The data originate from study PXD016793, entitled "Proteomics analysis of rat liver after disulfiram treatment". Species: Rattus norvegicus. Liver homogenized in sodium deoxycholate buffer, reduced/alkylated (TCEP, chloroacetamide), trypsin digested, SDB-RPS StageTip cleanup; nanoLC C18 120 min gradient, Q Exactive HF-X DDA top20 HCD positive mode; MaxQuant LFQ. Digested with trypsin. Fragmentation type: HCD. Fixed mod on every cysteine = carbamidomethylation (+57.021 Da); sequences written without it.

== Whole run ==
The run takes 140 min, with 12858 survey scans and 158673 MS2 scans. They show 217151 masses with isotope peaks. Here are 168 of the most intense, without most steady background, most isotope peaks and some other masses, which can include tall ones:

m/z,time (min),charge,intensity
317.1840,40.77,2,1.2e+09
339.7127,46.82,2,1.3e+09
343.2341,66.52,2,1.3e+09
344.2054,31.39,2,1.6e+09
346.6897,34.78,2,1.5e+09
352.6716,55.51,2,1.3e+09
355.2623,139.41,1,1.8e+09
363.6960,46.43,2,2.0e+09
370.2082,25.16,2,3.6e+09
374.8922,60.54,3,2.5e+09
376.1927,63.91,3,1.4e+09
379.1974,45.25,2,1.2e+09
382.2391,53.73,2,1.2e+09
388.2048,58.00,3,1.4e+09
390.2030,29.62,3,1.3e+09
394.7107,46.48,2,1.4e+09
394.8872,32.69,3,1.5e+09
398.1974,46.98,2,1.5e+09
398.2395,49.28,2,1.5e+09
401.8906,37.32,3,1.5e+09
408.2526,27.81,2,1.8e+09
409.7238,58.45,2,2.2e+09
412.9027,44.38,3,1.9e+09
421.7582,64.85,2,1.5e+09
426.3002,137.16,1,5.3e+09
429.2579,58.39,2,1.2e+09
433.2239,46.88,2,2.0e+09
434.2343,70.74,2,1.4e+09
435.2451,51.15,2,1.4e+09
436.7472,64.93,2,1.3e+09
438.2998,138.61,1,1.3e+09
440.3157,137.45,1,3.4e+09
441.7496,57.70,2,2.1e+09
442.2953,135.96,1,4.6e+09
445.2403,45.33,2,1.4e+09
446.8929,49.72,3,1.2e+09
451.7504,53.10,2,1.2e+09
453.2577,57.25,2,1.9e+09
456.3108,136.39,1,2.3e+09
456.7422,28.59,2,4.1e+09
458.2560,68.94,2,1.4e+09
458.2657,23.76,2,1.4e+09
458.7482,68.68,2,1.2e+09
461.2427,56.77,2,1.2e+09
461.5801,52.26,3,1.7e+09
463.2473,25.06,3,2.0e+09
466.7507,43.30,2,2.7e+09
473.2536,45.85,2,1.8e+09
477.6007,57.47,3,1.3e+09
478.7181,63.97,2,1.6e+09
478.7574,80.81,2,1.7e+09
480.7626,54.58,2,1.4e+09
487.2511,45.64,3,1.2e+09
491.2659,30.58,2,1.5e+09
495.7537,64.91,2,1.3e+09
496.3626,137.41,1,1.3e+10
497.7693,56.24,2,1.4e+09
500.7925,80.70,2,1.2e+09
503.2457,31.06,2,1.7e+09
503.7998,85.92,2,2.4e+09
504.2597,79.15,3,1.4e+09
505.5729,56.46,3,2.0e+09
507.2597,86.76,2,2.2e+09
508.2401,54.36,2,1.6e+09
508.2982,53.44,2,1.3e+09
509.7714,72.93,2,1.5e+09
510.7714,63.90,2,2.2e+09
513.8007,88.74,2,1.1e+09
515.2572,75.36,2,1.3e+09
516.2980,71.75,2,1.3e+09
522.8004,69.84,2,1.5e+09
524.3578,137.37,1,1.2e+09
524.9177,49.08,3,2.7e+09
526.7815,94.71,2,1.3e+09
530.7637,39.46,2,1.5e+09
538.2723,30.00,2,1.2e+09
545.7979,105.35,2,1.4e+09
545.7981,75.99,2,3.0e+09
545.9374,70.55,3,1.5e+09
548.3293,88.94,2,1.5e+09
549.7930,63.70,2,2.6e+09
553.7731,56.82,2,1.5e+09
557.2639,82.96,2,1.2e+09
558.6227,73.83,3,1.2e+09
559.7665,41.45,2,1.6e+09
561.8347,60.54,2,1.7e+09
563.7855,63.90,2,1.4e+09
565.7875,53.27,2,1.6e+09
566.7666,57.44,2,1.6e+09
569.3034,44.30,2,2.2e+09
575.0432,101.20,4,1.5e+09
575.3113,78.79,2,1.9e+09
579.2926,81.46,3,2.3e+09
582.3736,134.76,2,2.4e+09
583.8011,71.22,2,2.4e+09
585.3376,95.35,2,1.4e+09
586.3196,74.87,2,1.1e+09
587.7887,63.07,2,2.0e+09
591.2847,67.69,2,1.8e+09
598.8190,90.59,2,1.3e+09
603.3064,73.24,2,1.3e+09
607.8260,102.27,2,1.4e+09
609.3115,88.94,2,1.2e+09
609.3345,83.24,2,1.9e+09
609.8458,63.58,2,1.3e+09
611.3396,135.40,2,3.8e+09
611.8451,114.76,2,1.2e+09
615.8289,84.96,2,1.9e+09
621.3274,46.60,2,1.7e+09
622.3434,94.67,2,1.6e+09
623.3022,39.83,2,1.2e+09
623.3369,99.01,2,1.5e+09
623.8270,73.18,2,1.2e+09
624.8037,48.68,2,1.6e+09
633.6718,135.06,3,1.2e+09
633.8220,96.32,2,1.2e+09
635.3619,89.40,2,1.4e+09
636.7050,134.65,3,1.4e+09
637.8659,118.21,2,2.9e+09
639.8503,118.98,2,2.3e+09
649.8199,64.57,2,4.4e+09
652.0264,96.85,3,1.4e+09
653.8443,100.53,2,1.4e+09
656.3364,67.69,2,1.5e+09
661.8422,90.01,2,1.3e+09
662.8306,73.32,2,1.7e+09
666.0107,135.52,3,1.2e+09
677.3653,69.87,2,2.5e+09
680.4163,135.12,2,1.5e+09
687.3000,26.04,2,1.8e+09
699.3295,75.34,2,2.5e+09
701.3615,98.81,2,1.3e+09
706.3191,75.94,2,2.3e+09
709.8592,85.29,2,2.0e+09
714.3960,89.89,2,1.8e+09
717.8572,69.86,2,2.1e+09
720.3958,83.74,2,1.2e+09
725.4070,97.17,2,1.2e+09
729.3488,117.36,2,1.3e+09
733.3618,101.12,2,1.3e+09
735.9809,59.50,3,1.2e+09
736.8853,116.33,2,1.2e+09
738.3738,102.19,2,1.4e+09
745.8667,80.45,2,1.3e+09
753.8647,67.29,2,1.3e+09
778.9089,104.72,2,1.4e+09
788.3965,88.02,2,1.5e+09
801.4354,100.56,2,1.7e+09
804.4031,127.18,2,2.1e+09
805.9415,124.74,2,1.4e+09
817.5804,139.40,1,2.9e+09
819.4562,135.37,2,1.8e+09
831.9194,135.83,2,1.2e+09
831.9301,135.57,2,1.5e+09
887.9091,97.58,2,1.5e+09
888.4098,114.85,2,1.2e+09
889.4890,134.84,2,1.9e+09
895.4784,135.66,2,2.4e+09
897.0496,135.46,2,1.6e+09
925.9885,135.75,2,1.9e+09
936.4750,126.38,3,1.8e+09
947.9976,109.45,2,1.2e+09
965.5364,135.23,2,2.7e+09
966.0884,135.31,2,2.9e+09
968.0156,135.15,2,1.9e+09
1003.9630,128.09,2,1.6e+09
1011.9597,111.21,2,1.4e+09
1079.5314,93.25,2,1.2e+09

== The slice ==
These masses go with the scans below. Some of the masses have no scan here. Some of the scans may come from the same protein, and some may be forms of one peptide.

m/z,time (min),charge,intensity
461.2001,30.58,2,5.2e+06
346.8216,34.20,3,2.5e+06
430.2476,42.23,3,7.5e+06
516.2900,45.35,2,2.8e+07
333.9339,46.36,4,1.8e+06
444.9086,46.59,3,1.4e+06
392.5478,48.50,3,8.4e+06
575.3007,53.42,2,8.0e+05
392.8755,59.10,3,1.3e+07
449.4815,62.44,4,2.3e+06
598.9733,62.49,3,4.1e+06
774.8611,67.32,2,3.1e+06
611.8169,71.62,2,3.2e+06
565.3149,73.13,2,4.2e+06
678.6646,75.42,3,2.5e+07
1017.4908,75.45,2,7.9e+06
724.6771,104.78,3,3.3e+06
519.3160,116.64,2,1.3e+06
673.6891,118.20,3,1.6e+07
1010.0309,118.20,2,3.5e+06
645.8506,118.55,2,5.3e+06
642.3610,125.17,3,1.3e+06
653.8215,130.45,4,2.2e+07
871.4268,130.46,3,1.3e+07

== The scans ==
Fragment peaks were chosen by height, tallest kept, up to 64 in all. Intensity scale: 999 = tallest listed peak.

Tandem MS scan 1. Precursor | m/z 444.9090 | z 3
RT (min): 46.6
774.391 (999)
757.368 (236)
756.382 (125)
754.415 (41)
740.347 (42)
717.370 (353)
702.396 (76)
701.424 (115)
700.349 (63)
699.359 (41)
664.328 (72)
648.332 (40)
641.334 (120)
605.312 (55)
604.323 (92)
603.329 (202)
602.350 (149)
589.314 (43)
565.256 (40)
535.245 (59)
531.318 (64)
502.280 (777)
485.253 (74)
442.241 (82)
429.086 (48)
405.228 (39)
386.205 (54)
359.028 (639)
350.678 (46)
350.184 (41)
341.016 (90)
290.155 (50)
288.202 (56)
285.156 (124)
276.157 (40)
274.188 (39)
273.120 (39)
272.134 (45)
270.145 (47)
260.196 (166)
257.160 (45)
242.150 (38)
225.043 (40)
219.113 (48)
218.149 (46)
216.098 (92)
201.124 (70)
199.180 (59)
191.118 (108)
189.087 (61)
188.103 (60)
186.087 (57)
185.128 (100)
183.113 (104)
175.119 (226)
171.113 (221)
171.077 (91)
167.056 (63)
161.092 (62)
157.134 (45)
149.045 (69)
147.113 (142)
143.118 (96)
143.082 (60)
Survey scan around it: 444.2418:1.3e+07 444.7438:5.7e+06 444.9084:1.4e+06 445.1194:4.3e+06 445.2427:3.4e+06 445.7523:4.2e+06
Sequence: RN[Deamidated]GLHLSEHIR (prob. 0.50)
Protein: Neurolysin, mitochondrial (Nln, P42676), if the peptide is right
Matched peaks: 175.119 (y(1)) | 272.134 (b(2)) | 288.202 (y(2)) | 290.155 (b(5)²⁺) | 442.241 (b(4)) | 641.334 (y(5)) | 754.415 (y(6))

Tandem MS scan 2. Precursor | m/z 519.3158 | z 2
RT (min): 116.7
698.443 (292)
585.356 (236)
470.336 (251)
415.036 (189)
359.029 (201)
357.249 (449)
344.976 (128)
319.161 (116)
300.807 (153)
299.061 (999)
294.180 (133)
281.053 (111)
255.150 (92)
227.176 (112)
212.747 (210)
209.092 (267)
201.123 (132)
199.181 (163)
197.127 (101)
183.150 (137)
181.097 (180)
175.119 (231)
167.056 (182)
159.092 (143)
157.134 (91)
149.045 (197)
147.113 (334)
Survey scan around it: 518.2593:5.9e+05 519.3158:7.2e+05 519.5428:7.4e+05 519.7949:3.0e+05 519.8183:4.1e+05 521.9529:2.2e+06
Sequence: EPILDLPLK (prob. 0.99)
Protein: Type II inositol 1,4,5-trisphosphate 5-phosphatase (Inpp5b, D4A2N2)
Matched peaks: 147.113 (y(1)) | 209.092 (b(2)-H2O) | 357.249 (y(3)) | 470.336 (y(4)) | 585.356 (y(5)) | 698.443 (y(6))

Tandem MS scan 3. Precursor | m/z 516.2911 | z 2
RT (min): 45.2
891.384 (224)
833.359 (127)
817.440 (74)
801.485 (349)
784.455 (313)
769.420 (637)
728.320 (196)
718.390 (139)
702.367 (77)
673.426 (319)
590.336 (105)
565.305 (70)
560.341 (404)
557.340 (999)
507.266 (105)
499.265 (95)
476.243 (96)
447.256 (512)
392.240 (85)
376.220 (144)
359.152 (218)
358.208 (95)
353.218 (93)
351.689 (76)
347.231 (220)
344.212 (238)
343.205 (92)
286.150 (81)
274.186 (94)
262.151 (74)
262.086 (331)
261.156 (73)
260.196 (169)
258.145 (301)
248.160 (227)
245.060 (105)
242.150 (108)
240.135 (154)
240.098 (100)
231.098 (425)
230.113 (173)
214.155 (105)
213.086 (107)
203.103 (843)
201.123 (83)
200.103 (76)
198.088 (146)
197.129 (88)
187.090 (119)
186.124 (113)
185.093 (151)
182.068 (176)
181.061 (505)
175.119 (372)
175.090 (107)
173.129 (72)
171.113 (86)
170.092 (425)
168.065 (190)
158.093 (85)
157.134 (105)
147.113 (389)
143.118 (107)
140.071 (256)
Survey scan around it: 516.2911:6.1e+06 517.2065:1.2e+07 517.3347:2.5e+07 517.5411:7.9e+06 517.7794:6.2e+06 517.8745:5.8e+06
Sequence: TEQLIAQTK (prob. 0.99)
Protein: Neurolysin, mitochondrial (Nln, P42676)
Matched peaks: 147.113 (y(1)) | 203.103 (a(2)) | 213.086 (b(2)-H2O) | 231.098 (b(2)) | 248.160 (y(2)) | 358.208 (y(3)-H2O) | 376.220 (y(3)) | 392.240 (y(7)-H2O²⁺) | 447.256 (y(4)) | 560.341 (y(5)) | 673.426 (y(6)) | 784.455 (y(7)-NH3) | 801.485 (y(7))

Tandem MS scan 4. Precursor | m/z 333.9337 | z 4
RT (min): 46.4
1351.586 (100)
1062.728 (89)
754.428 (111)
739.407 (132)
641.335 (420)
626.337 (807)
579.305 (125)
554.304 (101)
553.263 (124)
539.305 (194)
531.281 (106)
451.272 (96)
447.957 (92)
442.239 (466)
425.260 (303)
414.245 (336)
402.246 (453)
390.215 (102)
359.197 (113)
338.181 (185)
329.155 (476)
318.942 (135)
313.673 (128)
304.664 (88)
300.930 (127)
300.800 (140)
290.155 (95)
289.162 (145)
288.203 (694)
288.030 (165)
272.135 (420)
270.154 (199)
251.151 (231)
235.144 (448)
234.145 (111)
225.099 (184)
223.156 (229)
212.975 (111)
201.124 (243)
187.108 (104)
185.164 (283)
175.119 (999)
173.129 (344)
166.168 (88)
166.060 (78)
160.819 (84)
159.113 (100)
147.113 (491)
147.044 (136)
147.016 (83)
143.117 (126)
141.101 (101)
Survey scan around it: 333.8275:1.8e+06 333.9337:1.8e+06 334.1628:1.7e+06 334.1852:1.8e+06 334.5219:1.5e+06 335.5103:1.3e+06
Sequence: RN[Deamidated]GLHLSEHIR (prob. 0.99)
Protein: Neurolysin, mitochondrial (Nln, P42676)
Matched peaks: 175.119 (y(1)) | 272.135 (b(2)) | 288.203 (y(2)) | 290.155 (b(5)²⁺) | 329.155 (b(3)) | 338.181 (b(6)-NH3²⁺) | 390.215 (b(7)²⁺) | 414.245 (a(4)) | 425.260 (y(3)) | 442.239 (b(4)) | 554.304 (y(4)) | 579.305 (b(5)) | 641.335 (y(5)) | 754.428 (y(6))

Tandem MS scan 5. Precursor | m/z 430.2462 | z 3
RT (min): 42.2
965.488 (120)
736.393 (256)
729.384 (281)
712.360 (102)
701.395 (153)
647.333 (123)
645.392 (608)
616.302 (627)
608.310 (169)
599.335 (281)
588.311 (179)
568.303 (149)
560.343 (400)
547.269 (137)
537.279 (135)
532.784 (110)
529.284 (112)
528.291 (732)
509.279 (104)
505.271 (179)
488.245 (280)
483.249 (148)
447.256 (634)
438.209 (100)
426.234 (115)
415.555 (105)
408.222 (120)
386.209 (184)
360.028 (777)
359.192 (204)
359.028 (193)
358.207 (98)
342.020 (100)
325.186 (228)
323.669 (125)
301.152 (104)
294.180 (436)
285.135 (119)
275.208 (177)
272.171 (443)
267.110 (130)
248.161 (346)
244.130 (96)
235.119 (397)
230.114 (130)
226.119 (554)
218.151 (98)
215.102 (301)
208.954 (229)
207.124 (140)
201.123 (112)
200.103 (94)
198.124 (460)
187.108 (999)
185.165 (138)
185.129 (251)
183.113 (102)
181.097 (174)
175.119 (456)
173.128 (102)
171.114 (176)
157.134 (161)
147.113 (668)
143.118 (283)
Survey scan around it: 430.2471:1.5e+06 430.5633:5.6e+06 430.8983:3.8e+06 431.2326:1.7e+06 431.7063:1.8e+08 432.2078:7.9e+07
Against scan 3, the neutral mass is about 257.15 Da heavier. The peaks in common include that scan's y(1), y(2), y(4) and y(5). Moved by the same mass: that scan's b(2) to 488.245 (b(4) here).
Sequence: TRTEQLIAQTK (prob. 0.99)
Protein: Neurolysin, mitochondrial (Nln, P42676)
Matched peaks: 147.113 (y(1)) | 248.161 (y(2)) | 301.152 (int(AQT)) | 358.207 (y(3)-H2O) | 359.192 (y(3)-NH3) | 447.256 (y(4)) | 488.245 (b(4)) | 560.343 (y(5)) | 588.311 (a(5)) | 616.302 (b(5)) | 701.395 (a(6)) | 712.360 (b(6)-NH3) | 729.384 (b(6))

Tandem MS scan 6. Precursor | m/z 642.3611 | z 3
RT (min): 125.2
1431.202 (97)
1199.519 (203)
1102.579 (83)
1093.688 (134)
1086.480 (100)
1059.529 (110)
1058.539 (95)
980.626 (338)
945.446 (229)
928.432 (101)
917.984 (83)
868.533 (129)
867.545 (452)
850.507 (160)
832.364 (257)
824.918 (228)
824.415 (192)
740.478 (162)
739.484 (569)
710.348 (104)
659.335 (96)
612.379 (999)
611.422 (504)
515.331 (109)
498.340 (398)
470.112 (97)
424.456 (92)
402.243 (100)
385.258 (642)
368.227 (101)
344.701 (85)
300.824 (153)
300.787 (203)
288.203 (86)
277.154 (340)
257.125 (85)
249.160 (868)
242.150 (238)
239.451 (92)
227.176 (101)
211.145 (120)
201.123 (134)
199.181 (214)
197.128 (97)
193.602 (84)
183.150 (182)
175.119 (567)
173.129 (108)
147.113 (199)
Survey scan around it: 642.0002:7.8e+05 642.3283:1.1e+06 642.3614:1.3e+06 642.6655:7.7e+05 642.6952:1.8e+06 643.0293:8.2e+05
Sequence: CKQENTAILQQLLPLR (prob. 0.99)
Protein: Neurolysin, mitochondrial (Nln, P42676)
Matched peaks: 175.119 (y(1)) | 183.150 (int(LP-CO)) | 199.181 (int(IL-CO)) | 211.145 (int(LP)) | 227.176 (int(IL)) | 242.150 (int(LQ)) | 257.125 (int(QQ)) | 288.203 (y(2)) | 368.227 (y(3)-NH3) | 385.258 (y(3)) | 498.340 (y(4)) | 611.422 (y(5)) | 739.484 (y(6)) | 832.364 (b(7)) | 850.507 (y(7)-NH3) | 867.545 (y(7)) | 928.432 (b(8)-NH3) | 945.446 (b(8)) | 980.626 (y(8)) | 1058.539 (b(9))

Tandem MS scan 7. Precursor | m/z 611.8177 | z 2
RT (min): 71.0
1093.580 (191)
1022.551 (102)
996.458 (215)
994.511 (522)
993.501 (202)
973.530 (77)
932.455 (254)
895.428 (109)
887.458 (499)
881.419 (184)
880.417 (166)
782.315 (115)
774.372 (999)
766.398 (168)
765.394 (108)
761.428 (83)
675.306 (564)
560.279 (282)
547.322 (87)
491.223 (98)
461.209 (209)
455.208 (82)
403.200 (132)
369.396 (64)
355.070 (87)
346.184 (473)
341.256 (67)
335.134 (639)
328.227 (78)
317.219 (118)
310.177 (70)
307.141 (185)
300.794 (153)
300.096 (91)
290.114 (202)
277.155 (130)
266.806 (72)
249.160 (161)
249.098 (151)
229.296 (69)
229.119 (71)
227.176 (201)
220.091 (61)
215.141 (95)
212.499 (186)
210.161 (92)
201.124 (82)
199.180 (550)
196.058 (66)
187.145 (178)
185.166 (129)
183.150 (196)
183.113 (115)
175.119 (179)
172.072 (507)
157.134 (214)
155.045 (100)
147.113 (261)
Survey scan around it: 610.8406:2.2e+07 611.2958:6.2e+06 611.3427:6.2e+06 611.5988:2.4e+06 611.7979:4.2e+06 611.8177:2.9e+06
Sequence: unassigned
A peptide near this m/z would explain some peaks: GNYLVDVDGNR, 2+, precursor 611.30. Ions: 172.072 (b(2)) | 175.119 (y(1)) | 335.134 (b(3)) | 346.184 (y(3)) | 461.209 (y(4)) | 560.279 (y(5)) | 675.306 (y(6)) | 774.372 (y(7)) | 887.458 (y(8))

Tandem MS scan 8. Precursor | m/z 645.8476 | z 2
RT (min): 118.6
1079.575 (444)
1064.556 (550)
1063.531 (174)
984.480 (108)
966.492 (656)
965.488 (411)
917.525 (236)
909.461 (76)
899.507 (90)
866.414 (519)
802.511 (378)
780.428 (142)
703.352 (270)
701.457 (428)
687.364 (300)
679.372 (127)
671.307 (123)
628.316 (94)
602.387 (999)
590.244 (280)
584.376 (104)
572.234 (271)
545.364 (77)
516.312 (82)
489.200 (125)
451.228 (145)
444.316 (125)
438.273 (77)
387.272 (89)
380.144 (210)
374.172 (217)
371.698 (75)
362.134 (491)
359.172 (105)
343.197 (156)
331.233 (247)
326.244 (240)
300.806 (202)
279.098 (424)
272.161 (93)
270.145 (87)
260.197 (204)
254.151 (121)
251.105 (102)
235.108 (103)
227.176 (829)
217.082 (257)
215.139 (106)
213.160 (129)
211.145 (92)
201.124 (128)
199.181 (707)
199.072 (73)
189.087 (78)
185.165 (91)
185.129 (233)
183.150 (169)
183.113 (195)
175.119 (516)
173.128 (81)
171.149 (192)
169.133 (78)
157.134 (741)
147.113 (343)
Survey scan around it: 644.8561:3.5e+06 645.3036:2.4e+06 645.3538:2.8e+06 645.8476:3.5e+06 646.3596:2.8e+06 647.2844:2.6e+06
Sequence: [Gln->pyro-Glu]-QVYDTVGTIALK (prob. 0.90)
Protein: Neurolysin, mitochondrial (Nln, P42676)
Matched peaks: 147.113 (y(1)) | 183.113 (a(2)) | 254.151 (int(GTI-H2O)) | 260.197 (y(2)) | 272.161 (int(GTI)) | 331.233 (y(3)) | 343.197 (int(GTIA)) | 362.134 (int(YDT-H2O)) | 374.172 (b(3)) | 380.144 (int(YDT)) | 444.316 (y(4)) | 489.200 (b(4)) | 545.364 (y(5)) | 572.234 (b(5)-H2O) | 584.376 (y(6)-H2O) | 590.244 (b(5)) | 602.387 (y(6)) | 671.307 (b(6)-H2O) | 701.457 (y(7)) | 802.511 (y(8)) | 899.507 (y(9)-H2O) | 917.525 (y(9))
Looks chimeric with: TGKPFNPLLGETYELVR, 3+, precursor 645.35. Ions: 175.119 (y(1)) | 387.272 (y(3)) | 516.312 (y(4)) | 780.428 (y(6)) | 966.492 (y(8)) | 1079.575 (y(9))

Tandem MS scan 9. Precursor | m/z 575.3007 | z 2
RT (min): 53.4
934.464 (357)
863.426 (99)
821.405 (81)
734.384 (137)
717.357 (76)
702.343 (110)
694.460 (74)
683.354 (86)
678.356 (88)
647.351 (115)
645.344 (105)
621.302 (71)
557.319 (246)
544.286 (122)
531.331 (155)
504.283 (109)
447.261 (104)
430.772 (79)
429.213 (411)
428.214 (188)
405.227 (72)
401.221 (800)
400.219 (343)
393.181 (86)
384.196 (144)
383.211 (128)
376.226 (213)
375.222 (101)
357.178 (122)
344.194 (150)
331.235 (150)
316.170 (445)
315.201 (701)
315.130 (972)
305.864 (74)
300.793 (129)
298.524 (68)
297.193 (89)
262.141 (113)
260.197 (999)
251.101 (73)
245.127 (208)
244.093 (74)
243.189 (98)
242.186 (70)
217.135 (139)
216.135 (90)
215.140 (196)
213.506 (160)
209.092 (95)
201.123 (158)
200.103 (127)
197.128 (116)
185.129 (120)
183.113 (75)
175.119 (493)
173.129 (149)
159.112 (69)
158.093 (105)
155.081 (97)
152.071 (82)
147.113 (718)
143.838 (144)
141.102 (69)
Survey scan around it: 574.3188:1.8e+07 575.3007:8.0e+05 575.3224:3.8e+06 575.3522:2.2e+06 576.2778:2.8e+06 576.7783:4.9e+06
Sequence: SKAEITDMVR (prob. 0.90)
Protein: Type II inositol 1,4,5-trisphosphate 5-phosphatase (Inpp5b, D4A2N2)
Matched peaks: 158.093 (y(1)-NH3) | 175.119 (y(1)) | 216.135 (b(2)) | 405.227 (y(3)) | 621.302 (y(5)) | 717.357 (y(6)-NH3) | 734.384 (y(6)) | 863.426 (y(7)) | 934.464 (y(8))

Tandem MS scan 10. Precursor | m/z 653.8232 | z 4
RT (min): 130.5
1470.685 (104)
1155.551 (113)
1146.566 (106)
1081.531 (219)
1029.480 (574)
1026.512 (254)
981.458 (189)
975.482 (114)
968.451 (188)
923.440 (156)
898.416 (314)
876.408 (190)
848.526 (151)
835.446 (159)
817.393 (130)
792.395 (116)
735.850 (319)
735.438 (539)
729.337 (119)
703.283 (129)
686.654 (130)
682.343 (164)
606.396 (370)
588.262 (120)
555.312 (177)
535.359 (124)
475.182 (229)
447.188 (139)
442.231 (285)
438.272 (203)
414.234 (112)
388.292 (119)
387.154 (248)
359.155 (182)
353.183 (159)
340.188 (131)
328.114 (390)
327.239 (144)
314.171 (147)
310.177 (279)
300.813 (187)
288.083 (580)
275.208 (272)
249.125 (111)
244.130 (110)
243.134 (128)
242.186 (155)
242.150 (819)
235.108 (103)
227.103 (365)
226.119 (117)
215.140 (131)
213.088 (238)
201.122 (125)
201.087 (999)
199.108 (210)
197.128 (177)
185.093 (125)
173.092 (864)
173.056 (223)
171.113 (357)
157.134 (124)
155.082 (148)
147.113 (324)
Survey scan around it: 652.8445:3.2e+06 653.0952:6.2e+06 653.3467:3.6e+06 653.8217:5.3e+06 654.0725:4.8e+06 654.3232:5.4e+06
Sequence: AELGALPDDFIDSLEKTDEDKYK (prob. 0.99)
Protein: Neurolysin, mitochondrial (Nln, P42676)
Matched peaks: 147.113 (y(1)) | 173.092 (a(2)) | 201.087 (b(2)) | 242.150 (int(LGA)) | 310.177 (y(2)) | 314.171 (b(3)) | 328.114 (int(PDD)) | 353.183 (b(4)-H2O) | 414.234 (a(5)) | 438.272 (y(3)) | 442.231 (b(5)) | 475.182 (int(PDDF)) | 555.312 (b(6)) | 682.343 (y(5)) | 686.654 (y(17)³⁺) | 735.850 (y(12)²⁺) | 792.395 (y(13)²⁺) | 898.416 (y(7)) | 923.440 (y(15)²⁺) | 1026.512 (y(8)) | 1029.480 (b(10)) | 1155.551 (y(9)) | 1470.685 (y(12))

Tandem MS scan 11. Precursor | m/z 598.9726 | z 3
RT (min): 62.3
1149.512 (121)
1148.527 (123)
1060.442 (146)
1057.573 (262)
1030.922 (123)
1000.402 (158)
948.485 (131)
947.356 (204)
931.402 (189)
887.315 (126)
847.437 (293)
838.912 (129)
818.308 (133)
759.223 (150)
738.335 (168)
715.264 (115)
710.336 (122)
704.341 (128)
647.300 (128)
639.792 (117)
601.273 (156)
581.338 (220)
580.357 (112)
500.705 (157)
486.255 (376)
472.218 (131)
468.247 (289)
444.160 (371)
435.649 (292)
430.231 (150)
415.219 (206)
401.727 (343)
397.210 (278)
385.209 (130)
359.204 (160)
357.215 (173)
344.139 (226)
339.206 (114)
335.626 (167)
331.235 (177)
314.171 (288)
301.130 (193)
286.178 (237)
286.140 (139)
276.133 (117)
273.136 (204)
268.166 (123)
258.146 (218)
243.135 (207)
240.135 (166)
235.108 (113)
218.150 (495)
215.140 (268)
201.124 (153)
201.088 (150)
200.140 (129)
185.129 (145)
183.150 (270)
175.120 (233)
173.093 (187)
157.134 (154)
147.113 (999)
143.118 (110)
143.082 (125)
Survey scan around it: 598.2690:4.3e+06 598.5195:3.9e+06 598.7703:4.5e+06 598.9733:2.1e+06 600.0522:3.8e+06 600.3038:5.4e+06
Sequence: HYKDGHPITDELLEK (prob. 0.90)
Protein: Neurolysin, mitochondrial (Nln, P42676)
Matched peaks: 147.113 (y(1)) | 258.146 (y(2)-H2O) | 273.136 (a(2)) | 301.130 (b(2)) | 415.219 (y(7)-H2O²⁺) | 601.273 (b(5)) | 647.300 (b(11)²⁺) | 710.336 (a(6)) | 738.335 (b(6)) | 847.437 (y(7)) | 948.485 (b(8)) | 1057.573 (y(9))

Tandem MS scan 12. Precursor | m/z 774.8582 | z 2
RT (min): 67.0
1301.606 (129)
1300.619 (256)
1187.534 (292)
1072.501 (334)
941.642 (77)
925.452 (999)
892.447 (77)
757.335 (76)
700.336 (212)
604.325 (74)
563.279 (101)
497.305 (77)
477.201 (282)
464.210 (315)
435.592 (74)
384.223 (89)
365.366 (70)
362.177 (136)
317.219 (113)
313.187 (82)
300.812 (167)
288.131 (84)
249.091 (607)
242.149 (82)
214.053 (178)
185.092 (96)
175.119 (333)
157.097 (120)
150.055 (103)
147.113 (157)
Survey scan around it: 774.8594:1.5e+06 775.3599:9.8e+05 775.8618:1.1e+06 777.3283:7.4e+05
Sequence: TM[Oxidation]LDFPQHVSSDR (prob. 0.99)
Protein: Neurolysin, mitochondrial (Nln, P42676)
Matched peaks: 175.119 (y(1)) | 185.092 (b(2)-CH4SO) | 249.091 (b(2)) | 362.177 (b(3)) | 464.210 (y(4)) | 477.201 (b(4)) | 563.279 (y(5)) | 700.336 (y(6)) | 925.452 (y(8)) | 1072.501 (y(9)) | 1187.534 (y(10)) | 1300.619 (y(11))

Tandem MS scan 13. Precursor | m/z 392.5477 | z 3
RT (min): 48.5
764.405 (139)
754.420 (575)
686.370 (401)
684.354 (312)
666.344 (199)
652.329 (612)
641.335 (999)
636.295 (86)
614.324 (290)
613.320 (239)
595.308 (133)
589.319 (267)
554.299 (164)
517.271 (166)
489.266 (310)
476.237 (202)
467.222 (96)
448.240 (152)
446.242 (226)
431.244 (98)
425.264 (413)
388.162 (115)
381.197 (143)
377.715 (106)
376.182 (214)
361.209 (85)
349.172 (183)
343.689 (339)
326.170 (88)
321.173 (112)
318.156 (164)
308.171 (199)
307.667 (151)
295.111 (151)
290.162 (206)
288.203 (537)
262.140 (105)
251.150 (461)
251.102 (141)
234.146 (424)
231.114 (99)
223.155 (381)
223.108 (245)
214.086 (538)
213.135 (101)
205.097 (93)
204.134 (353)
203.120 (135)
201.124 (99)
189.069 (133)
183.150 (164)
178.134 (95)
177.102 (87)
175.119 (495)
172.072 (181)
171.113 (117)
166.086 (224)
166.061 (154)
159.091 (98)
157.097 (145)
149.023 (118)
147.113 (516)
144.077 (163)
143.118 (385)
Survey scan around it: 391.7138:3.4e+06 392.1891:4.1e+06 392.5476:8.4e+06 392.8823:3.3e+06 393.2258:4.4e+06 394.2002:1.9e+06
Relative to scan 4, the neutral mass is about 157.08 Da lighter. The peaks in common include scan 4's y(1), y(2), y(3), y(4), y(5) and y(6). Shifted by that mass: scan 4's b(3) to 172.072 (b(2) here).
Sequence: NGLHLSEHIR (prob. 0.99)
Protein: Neurolysin, mitochondrial (Nln, P42676)
Matched peaks: 144.077 (a(2)) | 172.072 (b(2)) | 175.119 (y(1)) | 213.135 (y(3)²⁺) | 288.203 (y(2)) | 308.171 (int(GLH)) | 321.173 (y(5)²⁺) | 377.715 (y(6)²⁺) | 425.264 (y(3)) | 446.242 (y(7)²⁺) | 467.222 (int(HLSE)) | 554.299 (y(4)) | 641.335 (y(5)) | 754.420 (y(6))
Looks chimeric with: MGFVDSK, 2+, precursor 392.19. Ions: 147.113 (y(1)) | 189.069 (b(2)) | 234.146 (y(2)) | 349.172 (y(3)) | 448.240 (y(4)) | 595.308 (y(5)) | 652.329 (y(6))

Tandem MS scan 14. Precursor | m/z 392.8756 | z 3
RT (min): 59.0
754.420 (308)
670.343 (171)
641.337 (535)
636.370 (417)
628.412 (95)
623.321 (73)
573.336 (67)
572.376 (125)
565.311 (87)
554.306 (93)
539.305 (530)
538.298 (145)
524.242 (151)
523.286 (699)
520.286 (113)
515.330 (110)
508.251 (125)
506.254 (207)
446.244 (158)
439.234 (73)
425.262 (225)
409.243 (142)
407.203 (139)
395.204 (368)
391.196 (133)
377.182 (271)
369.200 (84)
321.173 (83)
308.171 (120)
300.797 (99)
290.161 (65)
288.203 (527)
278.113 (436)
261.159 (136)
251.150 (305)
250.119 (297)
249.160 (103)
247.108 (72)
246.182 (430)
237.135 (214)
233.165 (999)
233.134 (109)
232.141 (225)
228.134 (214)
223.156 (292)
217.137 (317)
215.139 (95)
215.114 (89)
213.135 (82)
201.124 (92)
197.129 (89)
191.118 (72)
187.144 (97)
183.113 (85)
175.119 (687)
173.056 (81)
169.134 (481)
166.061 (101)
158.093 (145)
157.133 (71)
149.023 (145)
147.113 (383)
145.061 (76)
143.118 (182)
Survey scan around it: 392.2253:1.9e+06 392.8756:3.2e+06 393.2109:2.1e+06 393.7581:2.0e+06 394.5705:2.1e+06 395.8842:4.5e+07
Against scan 13, this peptide measures about 0.98 Da heavier. The peaks in common include scan 13's y(2), y(3), y(3)²⁺, y(4), y(5), y(5)²⁺, y(6) and y(7)²⁺. Shifted by that mass: scan 13's b(2) to 173.056.
Sequence: N[Deamidated]GLHLSEHIR (prob. 0.98)
Protein: Neurolysin, mitochondrial (Nln, P42676)
Matched peaks: 145.061 (a(2)) | 158.093 (y(1)-NH3) | 173.056 (b(2)) | 175.119 (y(1)) | 213.135 (y(3)²⁺) | 288.203 (y(2)) | 308.171 (int(GLH)) | 321.173 (y(5)²⁺) | 369.200 (y(6)-NH3²⁺) | 425.262 (y(3)) | 446.244 (y(7)²⁺) | 554.306 (y(4)) | 623.321 (b(6)) | 641.337 (y(5)) | 754.420 (y(6))

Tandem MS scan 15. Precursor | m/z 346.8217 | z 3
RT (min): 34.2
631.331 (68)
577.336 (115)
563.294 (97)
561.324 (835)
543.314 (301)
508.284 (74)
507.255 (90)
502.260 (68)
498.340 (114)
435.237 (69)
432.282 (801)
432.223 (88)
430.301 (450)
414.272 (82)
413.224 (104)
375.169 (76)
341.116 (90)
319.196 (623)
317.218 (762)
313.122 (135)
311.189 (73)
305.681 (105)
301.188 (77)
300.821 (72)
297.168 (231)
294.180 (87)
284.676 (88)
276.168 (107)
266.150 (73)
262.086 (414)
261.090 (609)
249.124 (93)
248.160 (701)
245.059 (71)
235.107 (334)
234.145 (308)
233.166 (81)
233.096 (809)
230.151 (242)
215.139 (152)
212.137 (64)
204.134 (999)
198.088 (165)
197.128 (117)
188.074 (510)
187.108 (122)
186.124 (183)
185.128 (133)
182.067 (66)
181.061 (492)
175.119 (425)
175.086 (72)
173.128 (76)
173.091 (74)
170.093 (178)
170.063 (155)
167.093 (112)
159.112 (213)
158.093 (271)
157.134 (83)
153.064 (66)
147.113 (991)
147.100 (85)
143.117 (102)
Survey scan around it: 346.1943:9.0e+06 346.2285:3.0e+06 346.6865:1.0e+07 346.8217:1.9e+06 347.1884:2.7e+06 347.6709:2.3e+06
Sequence: MEM[Oxidation]AFHTR (prob. 0.95)
Protein: Neurolysin, mitochondrial (Nln, P42676)
Matched peaks: 158.093 (y(1)-NH3) | 175.119 (y(1)) | 233.096 (a(2)) | 261.090 (b(2)) | 276.168 (y(2)) | 413.224 (y(3)) | 631.331 (y(5))

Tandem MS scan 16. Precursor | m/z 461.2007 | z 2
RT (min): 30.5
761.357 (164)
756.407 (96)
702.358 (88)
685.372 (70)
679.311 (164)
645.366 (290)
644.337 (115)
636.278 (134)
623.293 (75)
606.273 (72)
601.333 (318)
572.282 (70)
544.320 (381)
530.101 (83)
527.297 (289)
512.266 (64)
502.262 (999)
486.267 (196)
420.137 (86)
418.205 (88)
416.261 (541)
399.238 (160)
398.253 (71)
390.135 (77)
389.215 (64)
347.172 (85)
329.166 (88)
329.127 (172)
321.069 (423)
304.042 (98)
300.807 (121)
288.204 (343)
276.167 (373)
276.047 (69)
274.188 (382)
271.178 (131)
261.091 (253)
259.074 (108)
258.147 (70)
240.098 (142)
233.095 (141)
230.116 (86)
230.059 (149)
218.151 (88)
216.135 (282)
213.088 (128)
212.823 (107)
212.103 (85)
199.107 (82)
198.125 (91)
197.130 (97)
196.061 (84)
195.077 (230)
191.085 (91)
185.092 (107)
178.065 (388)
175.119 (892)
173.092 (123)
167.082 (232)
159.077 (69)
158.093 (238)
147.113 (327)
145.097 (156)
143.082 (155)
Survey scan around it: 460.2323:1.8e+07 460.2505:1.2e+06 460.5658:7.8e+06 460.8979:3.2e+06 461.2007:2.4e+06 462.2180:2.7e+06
Sequence: CCVPETR (prob. 0.99)
Protein: Neurolysin, mitochondrial (Nln, P42676)
Matched peaks: 158.093 (y(1)-NH3) | 175.119 (y(1)) | 276.167 (y(2)) | 321.069 (b(2)) | 420.137 (b(3)) | 502.262 (y(4)) | 601.333 (y(5)) | 761.357 (y(6))

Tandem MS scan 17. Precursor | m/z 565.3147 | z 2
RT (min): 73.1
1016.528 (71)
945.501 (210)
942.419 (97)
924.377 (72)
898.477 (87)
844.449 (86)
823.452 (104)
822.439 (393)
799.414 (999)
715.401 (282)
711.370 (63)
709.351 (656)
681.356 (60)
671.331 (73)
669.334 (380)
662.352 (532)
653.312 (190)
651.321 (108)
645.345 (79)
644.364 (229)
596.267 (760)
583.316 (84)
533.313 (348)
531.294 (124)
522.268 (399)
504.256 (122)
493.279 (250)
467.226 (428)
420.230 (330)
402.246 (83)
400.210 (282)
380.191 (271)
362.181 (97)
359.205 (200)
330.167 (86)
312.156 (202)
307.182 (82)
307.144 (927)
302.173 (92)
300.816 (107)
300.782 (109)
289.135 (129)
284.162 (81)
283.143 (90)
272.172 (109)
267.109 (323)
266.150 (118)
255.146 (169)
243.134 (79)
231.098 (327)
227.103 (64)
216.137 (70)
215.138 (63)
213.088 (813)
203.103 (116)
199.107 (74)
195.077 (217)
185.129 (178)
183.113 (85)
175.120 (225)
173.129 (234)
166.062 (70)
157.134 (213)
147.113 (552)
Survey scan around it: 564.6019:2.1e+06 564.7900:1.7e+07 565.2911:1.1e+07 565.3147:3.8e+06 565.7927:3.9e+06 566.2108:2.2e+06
Sequence: IATEAIENIR (prob. 0.90)
Protein: Phosphatidylcholine translocator ABCB4 (Abcb4, Q08201)
Matched peaks: 157.134 (a(2)) | 175.120 (y(1)) | 185.129 (b(2)) | 402.246 (y(3)) | 531.294 (y(4)) | 644.364 (y(5)) | 715.401 (y(6)) | 844.449 (y(7)) | 945.501 (y(8)) | 1016.528 (y(9))

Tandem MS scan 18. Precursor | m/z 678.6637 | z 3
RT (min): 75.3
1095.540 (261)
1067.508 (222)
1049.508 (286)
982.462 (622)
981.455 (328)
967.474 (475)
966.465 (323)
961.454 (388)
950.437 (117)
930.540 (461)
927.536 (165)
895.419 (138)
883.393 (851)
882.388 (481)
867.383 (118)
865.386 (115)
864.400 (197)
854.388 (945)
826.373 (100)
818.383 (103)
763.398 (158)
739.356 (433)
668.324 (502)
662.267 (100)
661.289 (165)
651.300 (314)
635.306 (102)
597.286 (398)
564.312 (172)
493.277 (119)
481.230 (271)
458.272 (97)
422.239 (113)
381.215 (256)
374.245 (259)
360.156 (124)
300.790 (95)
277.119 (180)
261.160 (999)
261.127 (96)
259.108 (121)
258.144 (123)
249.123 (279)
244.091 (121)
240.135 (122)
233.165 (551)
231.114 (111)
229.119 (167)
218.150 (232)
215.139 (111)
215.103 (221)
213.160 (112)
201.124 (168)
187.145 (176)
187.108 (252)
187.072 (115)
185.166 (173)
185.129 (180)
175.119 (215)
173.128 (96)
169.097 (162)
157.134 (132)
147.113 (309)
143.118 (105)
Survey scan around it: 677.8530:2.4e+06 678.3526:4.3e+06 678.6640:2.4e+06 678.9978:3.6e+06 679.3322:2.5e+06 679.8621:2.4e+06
Sequence: VDQSLHTNATLDAASEYAK (prob. 0.99)
Protein: Neurolysin, mitochondrial (Nln, P42676)
Matched peaks: 147.113 (y(1)) | 187.108 (a(2)) | 201.124 (y(2)-NH3) | 215.103 (b(2)) | 218.150 (y(2)) | 381.215 (y(3)) | 597.286 (y(5)) | 651.300 (y(6)-NH3) | 668.324 (y(6)) | 739.356 (y(7)) | 818.383 (b(16)-H2O²⁺) | 854.388 (y(8)) | 895.419 (b(8)) | 950.437 (y(9)-NH3) | 966.465 (b(9)) | 967.474 (y(9)) | 1049.508 (b(10)-H2O) | 1067.508 (b(10))

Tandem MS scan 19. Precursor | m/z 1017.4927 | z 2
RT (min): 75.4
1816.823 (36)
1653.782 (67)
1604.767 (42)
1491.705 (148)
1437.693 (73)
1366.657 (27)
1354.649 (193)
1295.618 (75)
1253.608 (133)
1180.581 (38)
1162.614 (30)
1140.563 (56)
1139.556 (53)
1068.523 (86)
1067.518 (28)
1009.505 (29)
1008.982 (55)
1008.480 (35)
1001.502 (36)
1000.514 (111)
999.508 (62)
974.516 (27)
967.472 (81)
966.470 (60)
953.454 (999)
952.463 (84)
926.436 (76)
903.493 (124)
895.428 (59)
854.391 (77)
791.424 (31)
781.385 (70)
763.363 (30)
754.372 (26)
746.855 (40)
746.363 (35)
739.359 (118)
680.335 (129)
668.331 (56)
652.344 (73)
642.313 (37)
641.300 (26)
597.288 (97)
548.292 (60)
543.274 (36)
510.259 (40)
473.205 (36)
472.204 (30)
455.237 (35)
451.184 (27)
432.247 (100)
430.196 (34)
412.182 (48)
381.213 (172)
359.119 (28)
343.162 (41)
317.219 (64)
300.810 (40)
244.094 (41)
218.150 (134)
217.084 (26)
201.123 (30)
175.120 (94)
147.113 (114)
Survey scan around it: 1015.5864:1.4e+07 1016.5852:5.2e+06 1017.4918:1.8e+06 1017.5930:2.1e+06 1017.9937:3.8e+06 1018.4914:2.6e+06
The same neutral mass as scan 18, at another charge and at about the same time. Shared peaks include scan 18's y(1), y(2), y(3), y(5), y(6), y(7), y(8) and y(9).
Sequence: VDQSLHTNATLDAASEYAK (prob. 0.99)
Protein: Neurolysin, mitochondrial (Nln, P42676)
Matched peaks: 147.113 (y(1)) | 201.123 (y(2)-NH3) | 217.084 (int(SE)) | 218.150 (y(2)) | 244.094 (int(DQ)) | 343.162 (b(3)) | 381.213 (y(3)) | 412.182 (b(4)-H2O) | 430.196 (b(4)) | 451.184 (int(ASEY)) | 510.259 (y(4)) | 543.274 (b(5)) | 597.288 (y(5)) | 652.344 (a(6)) | 668.331 (y(6)) | 680.335 (b(6)) | 739.359 (y(7)) | 746.363 (y(14)²⁺) | 763.363 (b(7)-H2O) | 781.385 (b(7)) | 854.391 (y(8)) | 895.428 (b(8)) | 966.470 (b(9)) | 967.472 (y(9)) | 1008.480 (parent-H2O²⁺) | 1008.982 (parent-NH3²⁺) | 1067.518 (b(10)) | 1068.523 (y(10)) | 1139.556 (y(11)) | 1140.563 (y(11) 13C) | 1180.581 (b(11)) | 1253.608 (y(12)) | 1295.618 (b(12)) | 1354.649 (y(13)) | 1366.657 (b(13)) | 1437.693 (b(14)) | 1491.705 (y(14)) | 1604.767 (y(15)) | 1653.782 (b(16)) | 1816.823 (b(17))

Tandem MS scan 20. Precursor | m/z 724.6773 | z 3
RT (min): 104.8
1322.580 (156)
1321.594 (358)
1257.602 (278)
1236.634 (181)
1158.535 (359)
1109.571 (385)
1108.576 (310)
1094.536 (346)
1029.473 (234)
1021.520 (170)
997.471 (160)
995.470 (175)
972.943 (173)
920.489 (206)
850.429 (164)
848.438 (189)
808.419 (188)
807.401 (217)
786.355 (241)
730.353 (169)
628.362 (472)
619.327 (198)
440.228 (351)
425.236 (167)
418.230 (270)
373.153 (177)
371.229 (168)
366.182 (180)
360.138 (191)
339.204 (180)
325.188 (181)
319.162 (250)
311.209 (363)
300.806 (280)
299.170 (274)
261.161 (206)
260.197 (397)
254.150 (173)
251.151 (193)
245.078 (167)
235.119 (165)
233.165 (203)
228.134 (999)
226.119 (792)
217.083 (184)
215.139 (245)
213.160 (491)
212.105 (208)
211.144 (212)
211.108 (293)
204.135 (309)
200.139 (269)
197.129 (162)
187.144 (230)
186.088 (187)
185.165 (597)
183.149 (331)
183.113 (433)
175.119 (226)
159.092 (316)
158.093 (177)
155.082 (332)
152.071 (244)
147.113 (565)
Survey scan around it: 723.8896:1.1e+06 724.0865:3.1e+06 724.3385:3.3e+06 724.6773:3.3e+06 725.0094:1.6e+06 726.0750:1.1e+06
Sequence: INAWDLHYYM[Oxidation]TQTEELK as its M+1 isotope (prob. 0.99)
Protein: Neurolysin, mitochondrial (Nln, P42676)
Matched peaks: 147.113 (y(1)) | 159.092 (immonium W) | 200.139 (a(2)) | 211.108 (b(2)-NH3) | 228.134 (b(2)) | 260.197 (y(2)) | 299.170 (b(3)) | 360.138 (int(TEE)) | 371.229 (y(3)-H2O) | 373.153 (int(AWD)) | 619.327 (y(5)) | 730.353 (y(6)-NH3) | 848.438 (y(7)) | 850.429 (b(7)) | 995.470 (y(8)) | 997.471 (y(16)-CH4SO²⁺) | 1029.473 (y(16)²⁺) | 1094.536 (y(9)-CH4SO) | 1158.535 (y(9)) | 1257.602 (y(10)-CH4SO) | 1321.594 (y(10))

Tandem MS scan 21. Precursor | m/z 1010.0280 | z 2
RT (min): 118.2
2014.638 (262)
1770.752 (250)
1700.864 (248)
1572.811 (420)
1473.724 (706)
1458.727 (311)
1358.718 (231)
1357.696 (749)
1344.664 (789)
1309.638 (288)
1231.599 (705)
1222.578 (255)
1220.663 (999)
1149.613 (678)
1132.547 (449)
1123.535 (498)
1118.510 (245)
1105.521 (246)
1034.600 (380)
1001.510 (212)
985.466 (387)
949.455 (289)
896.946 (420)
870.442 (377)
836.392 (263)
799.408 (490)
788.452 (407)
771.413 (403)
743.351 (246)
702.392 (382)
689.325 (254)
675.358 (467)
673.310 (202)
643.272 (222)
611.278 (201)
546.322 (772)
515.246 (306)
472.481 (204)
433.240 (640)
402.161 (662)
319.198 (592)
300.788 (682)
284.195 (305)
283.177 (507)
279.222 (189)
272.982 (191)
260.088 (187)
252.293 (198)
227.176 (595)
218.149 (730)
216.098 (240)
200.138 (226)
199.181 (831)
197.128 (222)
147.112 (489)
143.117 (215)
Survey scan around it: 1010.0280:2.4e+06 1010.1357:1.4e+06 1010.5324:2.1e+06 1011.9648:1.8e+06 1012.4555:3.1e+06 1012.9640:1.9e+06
Sequence: LLGYNTHADFVLELNTAK (prob. 0.99)
Protein: Neurolysin, mitochondrial (Nln, P42676)
Matched peaks: 147.112 (y(1)) | 199.181 (a(2)) | 200.138 (y(2)-H2O) | 216.098 (int(NT)) | 218.149 (y(2)) | 227.176 (b(2)) | 284.195 (b(3)) | 319.198 (y(3)) | 433.240 (y(4)) | 546.322 (y(5)) | 675.358 (y(6)) | 771.413 (y(7)-NH3) | 788.452 (y(7)) | 799.408 (b(7)) | 870.442 (b(8)) | 896.946 (y(16)²⁺) | 985.466 (b(9)) | 1001.510 (parent-NH3²⁺) | 1034.600 (y(9)) | 1132.547 (b(10)) | 1149.613 (y(10)) | 1220.663 (y(11)) | 1231.599 (b(11)) | 1357.696 (y(12)) | 1473.724 (b(13)) | 1572.811 (y(14)) | 1700.864 (b(15))

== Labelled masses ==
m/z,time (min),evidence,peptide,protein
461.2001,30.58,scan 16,CCVPETR,Nln
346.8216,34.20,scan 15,MEM[Oxidation]AFHTR,Nln
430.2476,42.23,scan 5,TRTEQLIAQTK,Nln
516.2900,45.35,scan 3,TEQLIAQTK,Nln
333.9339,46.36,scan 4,RN[Deamidated]GLHLSEHIR,Nln
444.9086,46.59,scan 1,RN[Deamidated]GLHLSEHIR (only a guess),"Nln, if the peptide is right"
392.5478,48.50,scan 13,NGLHLSEHIR,Nln
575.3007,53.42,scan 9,SKAEITDMVR,Inpp5b
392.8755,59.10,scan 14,N[Deamidated]GLHLSEHIR,Nln
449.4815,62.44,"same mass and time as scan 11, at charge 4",HYKDGHPITDELLEK,Nln
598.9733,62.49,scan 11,HYKDGHPITDELLEK,Nln
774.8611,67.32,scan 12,TM[Oxidation]LDFPQHVSSDR,Nln
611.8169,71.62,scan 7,unknown,-
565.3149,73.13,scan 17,IATEAIENIR,Abcb4
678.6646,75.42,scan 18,VDQSLHTNATLDAASEYAK,Nln
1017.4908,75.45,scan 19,VDQSLHTNATLDAASEYAK,Nln
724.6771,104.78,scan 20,INAWDLHYYM[Oxidation]TQTEELK as its M+1 isotope,Nln
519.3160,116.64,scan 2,EPILDLPLK,Inpp5b
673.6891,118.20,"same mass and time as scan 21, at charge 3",LLGYNTHADFVLELNTAK,Nln
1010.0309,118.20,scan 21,LLGYNTHADFVLELNTAK,Nln
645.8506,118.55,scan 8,[Gln->pyro-Glu]-QVYDTVGTIALK,Nln
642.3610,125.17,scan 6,CKQENTAILQQLLPLR,Nln
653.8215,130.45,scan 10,AELGALPDDFIDSLEKTDEDKYK,Nln
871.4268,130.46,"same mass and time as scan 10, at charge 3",AELGALPDDFIDSLEKTDEDKYK,Nln

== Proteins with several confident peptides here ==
- Scans 2 and 9: 2 peptides of Type II inositol 1,4,5-trisphosphate 5-phosphatase (Inpp5b, D4A2N2). These scans cover residues 297-306 and 799-807 of its 996 residues.
- Scans 3, 4, 5, 6, 8, 10, 11, 12, 13, 14, 15, 16, 18, 19, 20 and 21: 14 peptides of Neurolysin, mitochondrial (Nln, P42676). These scans cover residues 59-81, 104-116, 175-185, 218-240, 255-261, 264-287, 293-310, 356-372, 548-562 and 584-602 of its 704 residues. Scan 1 may belong here too.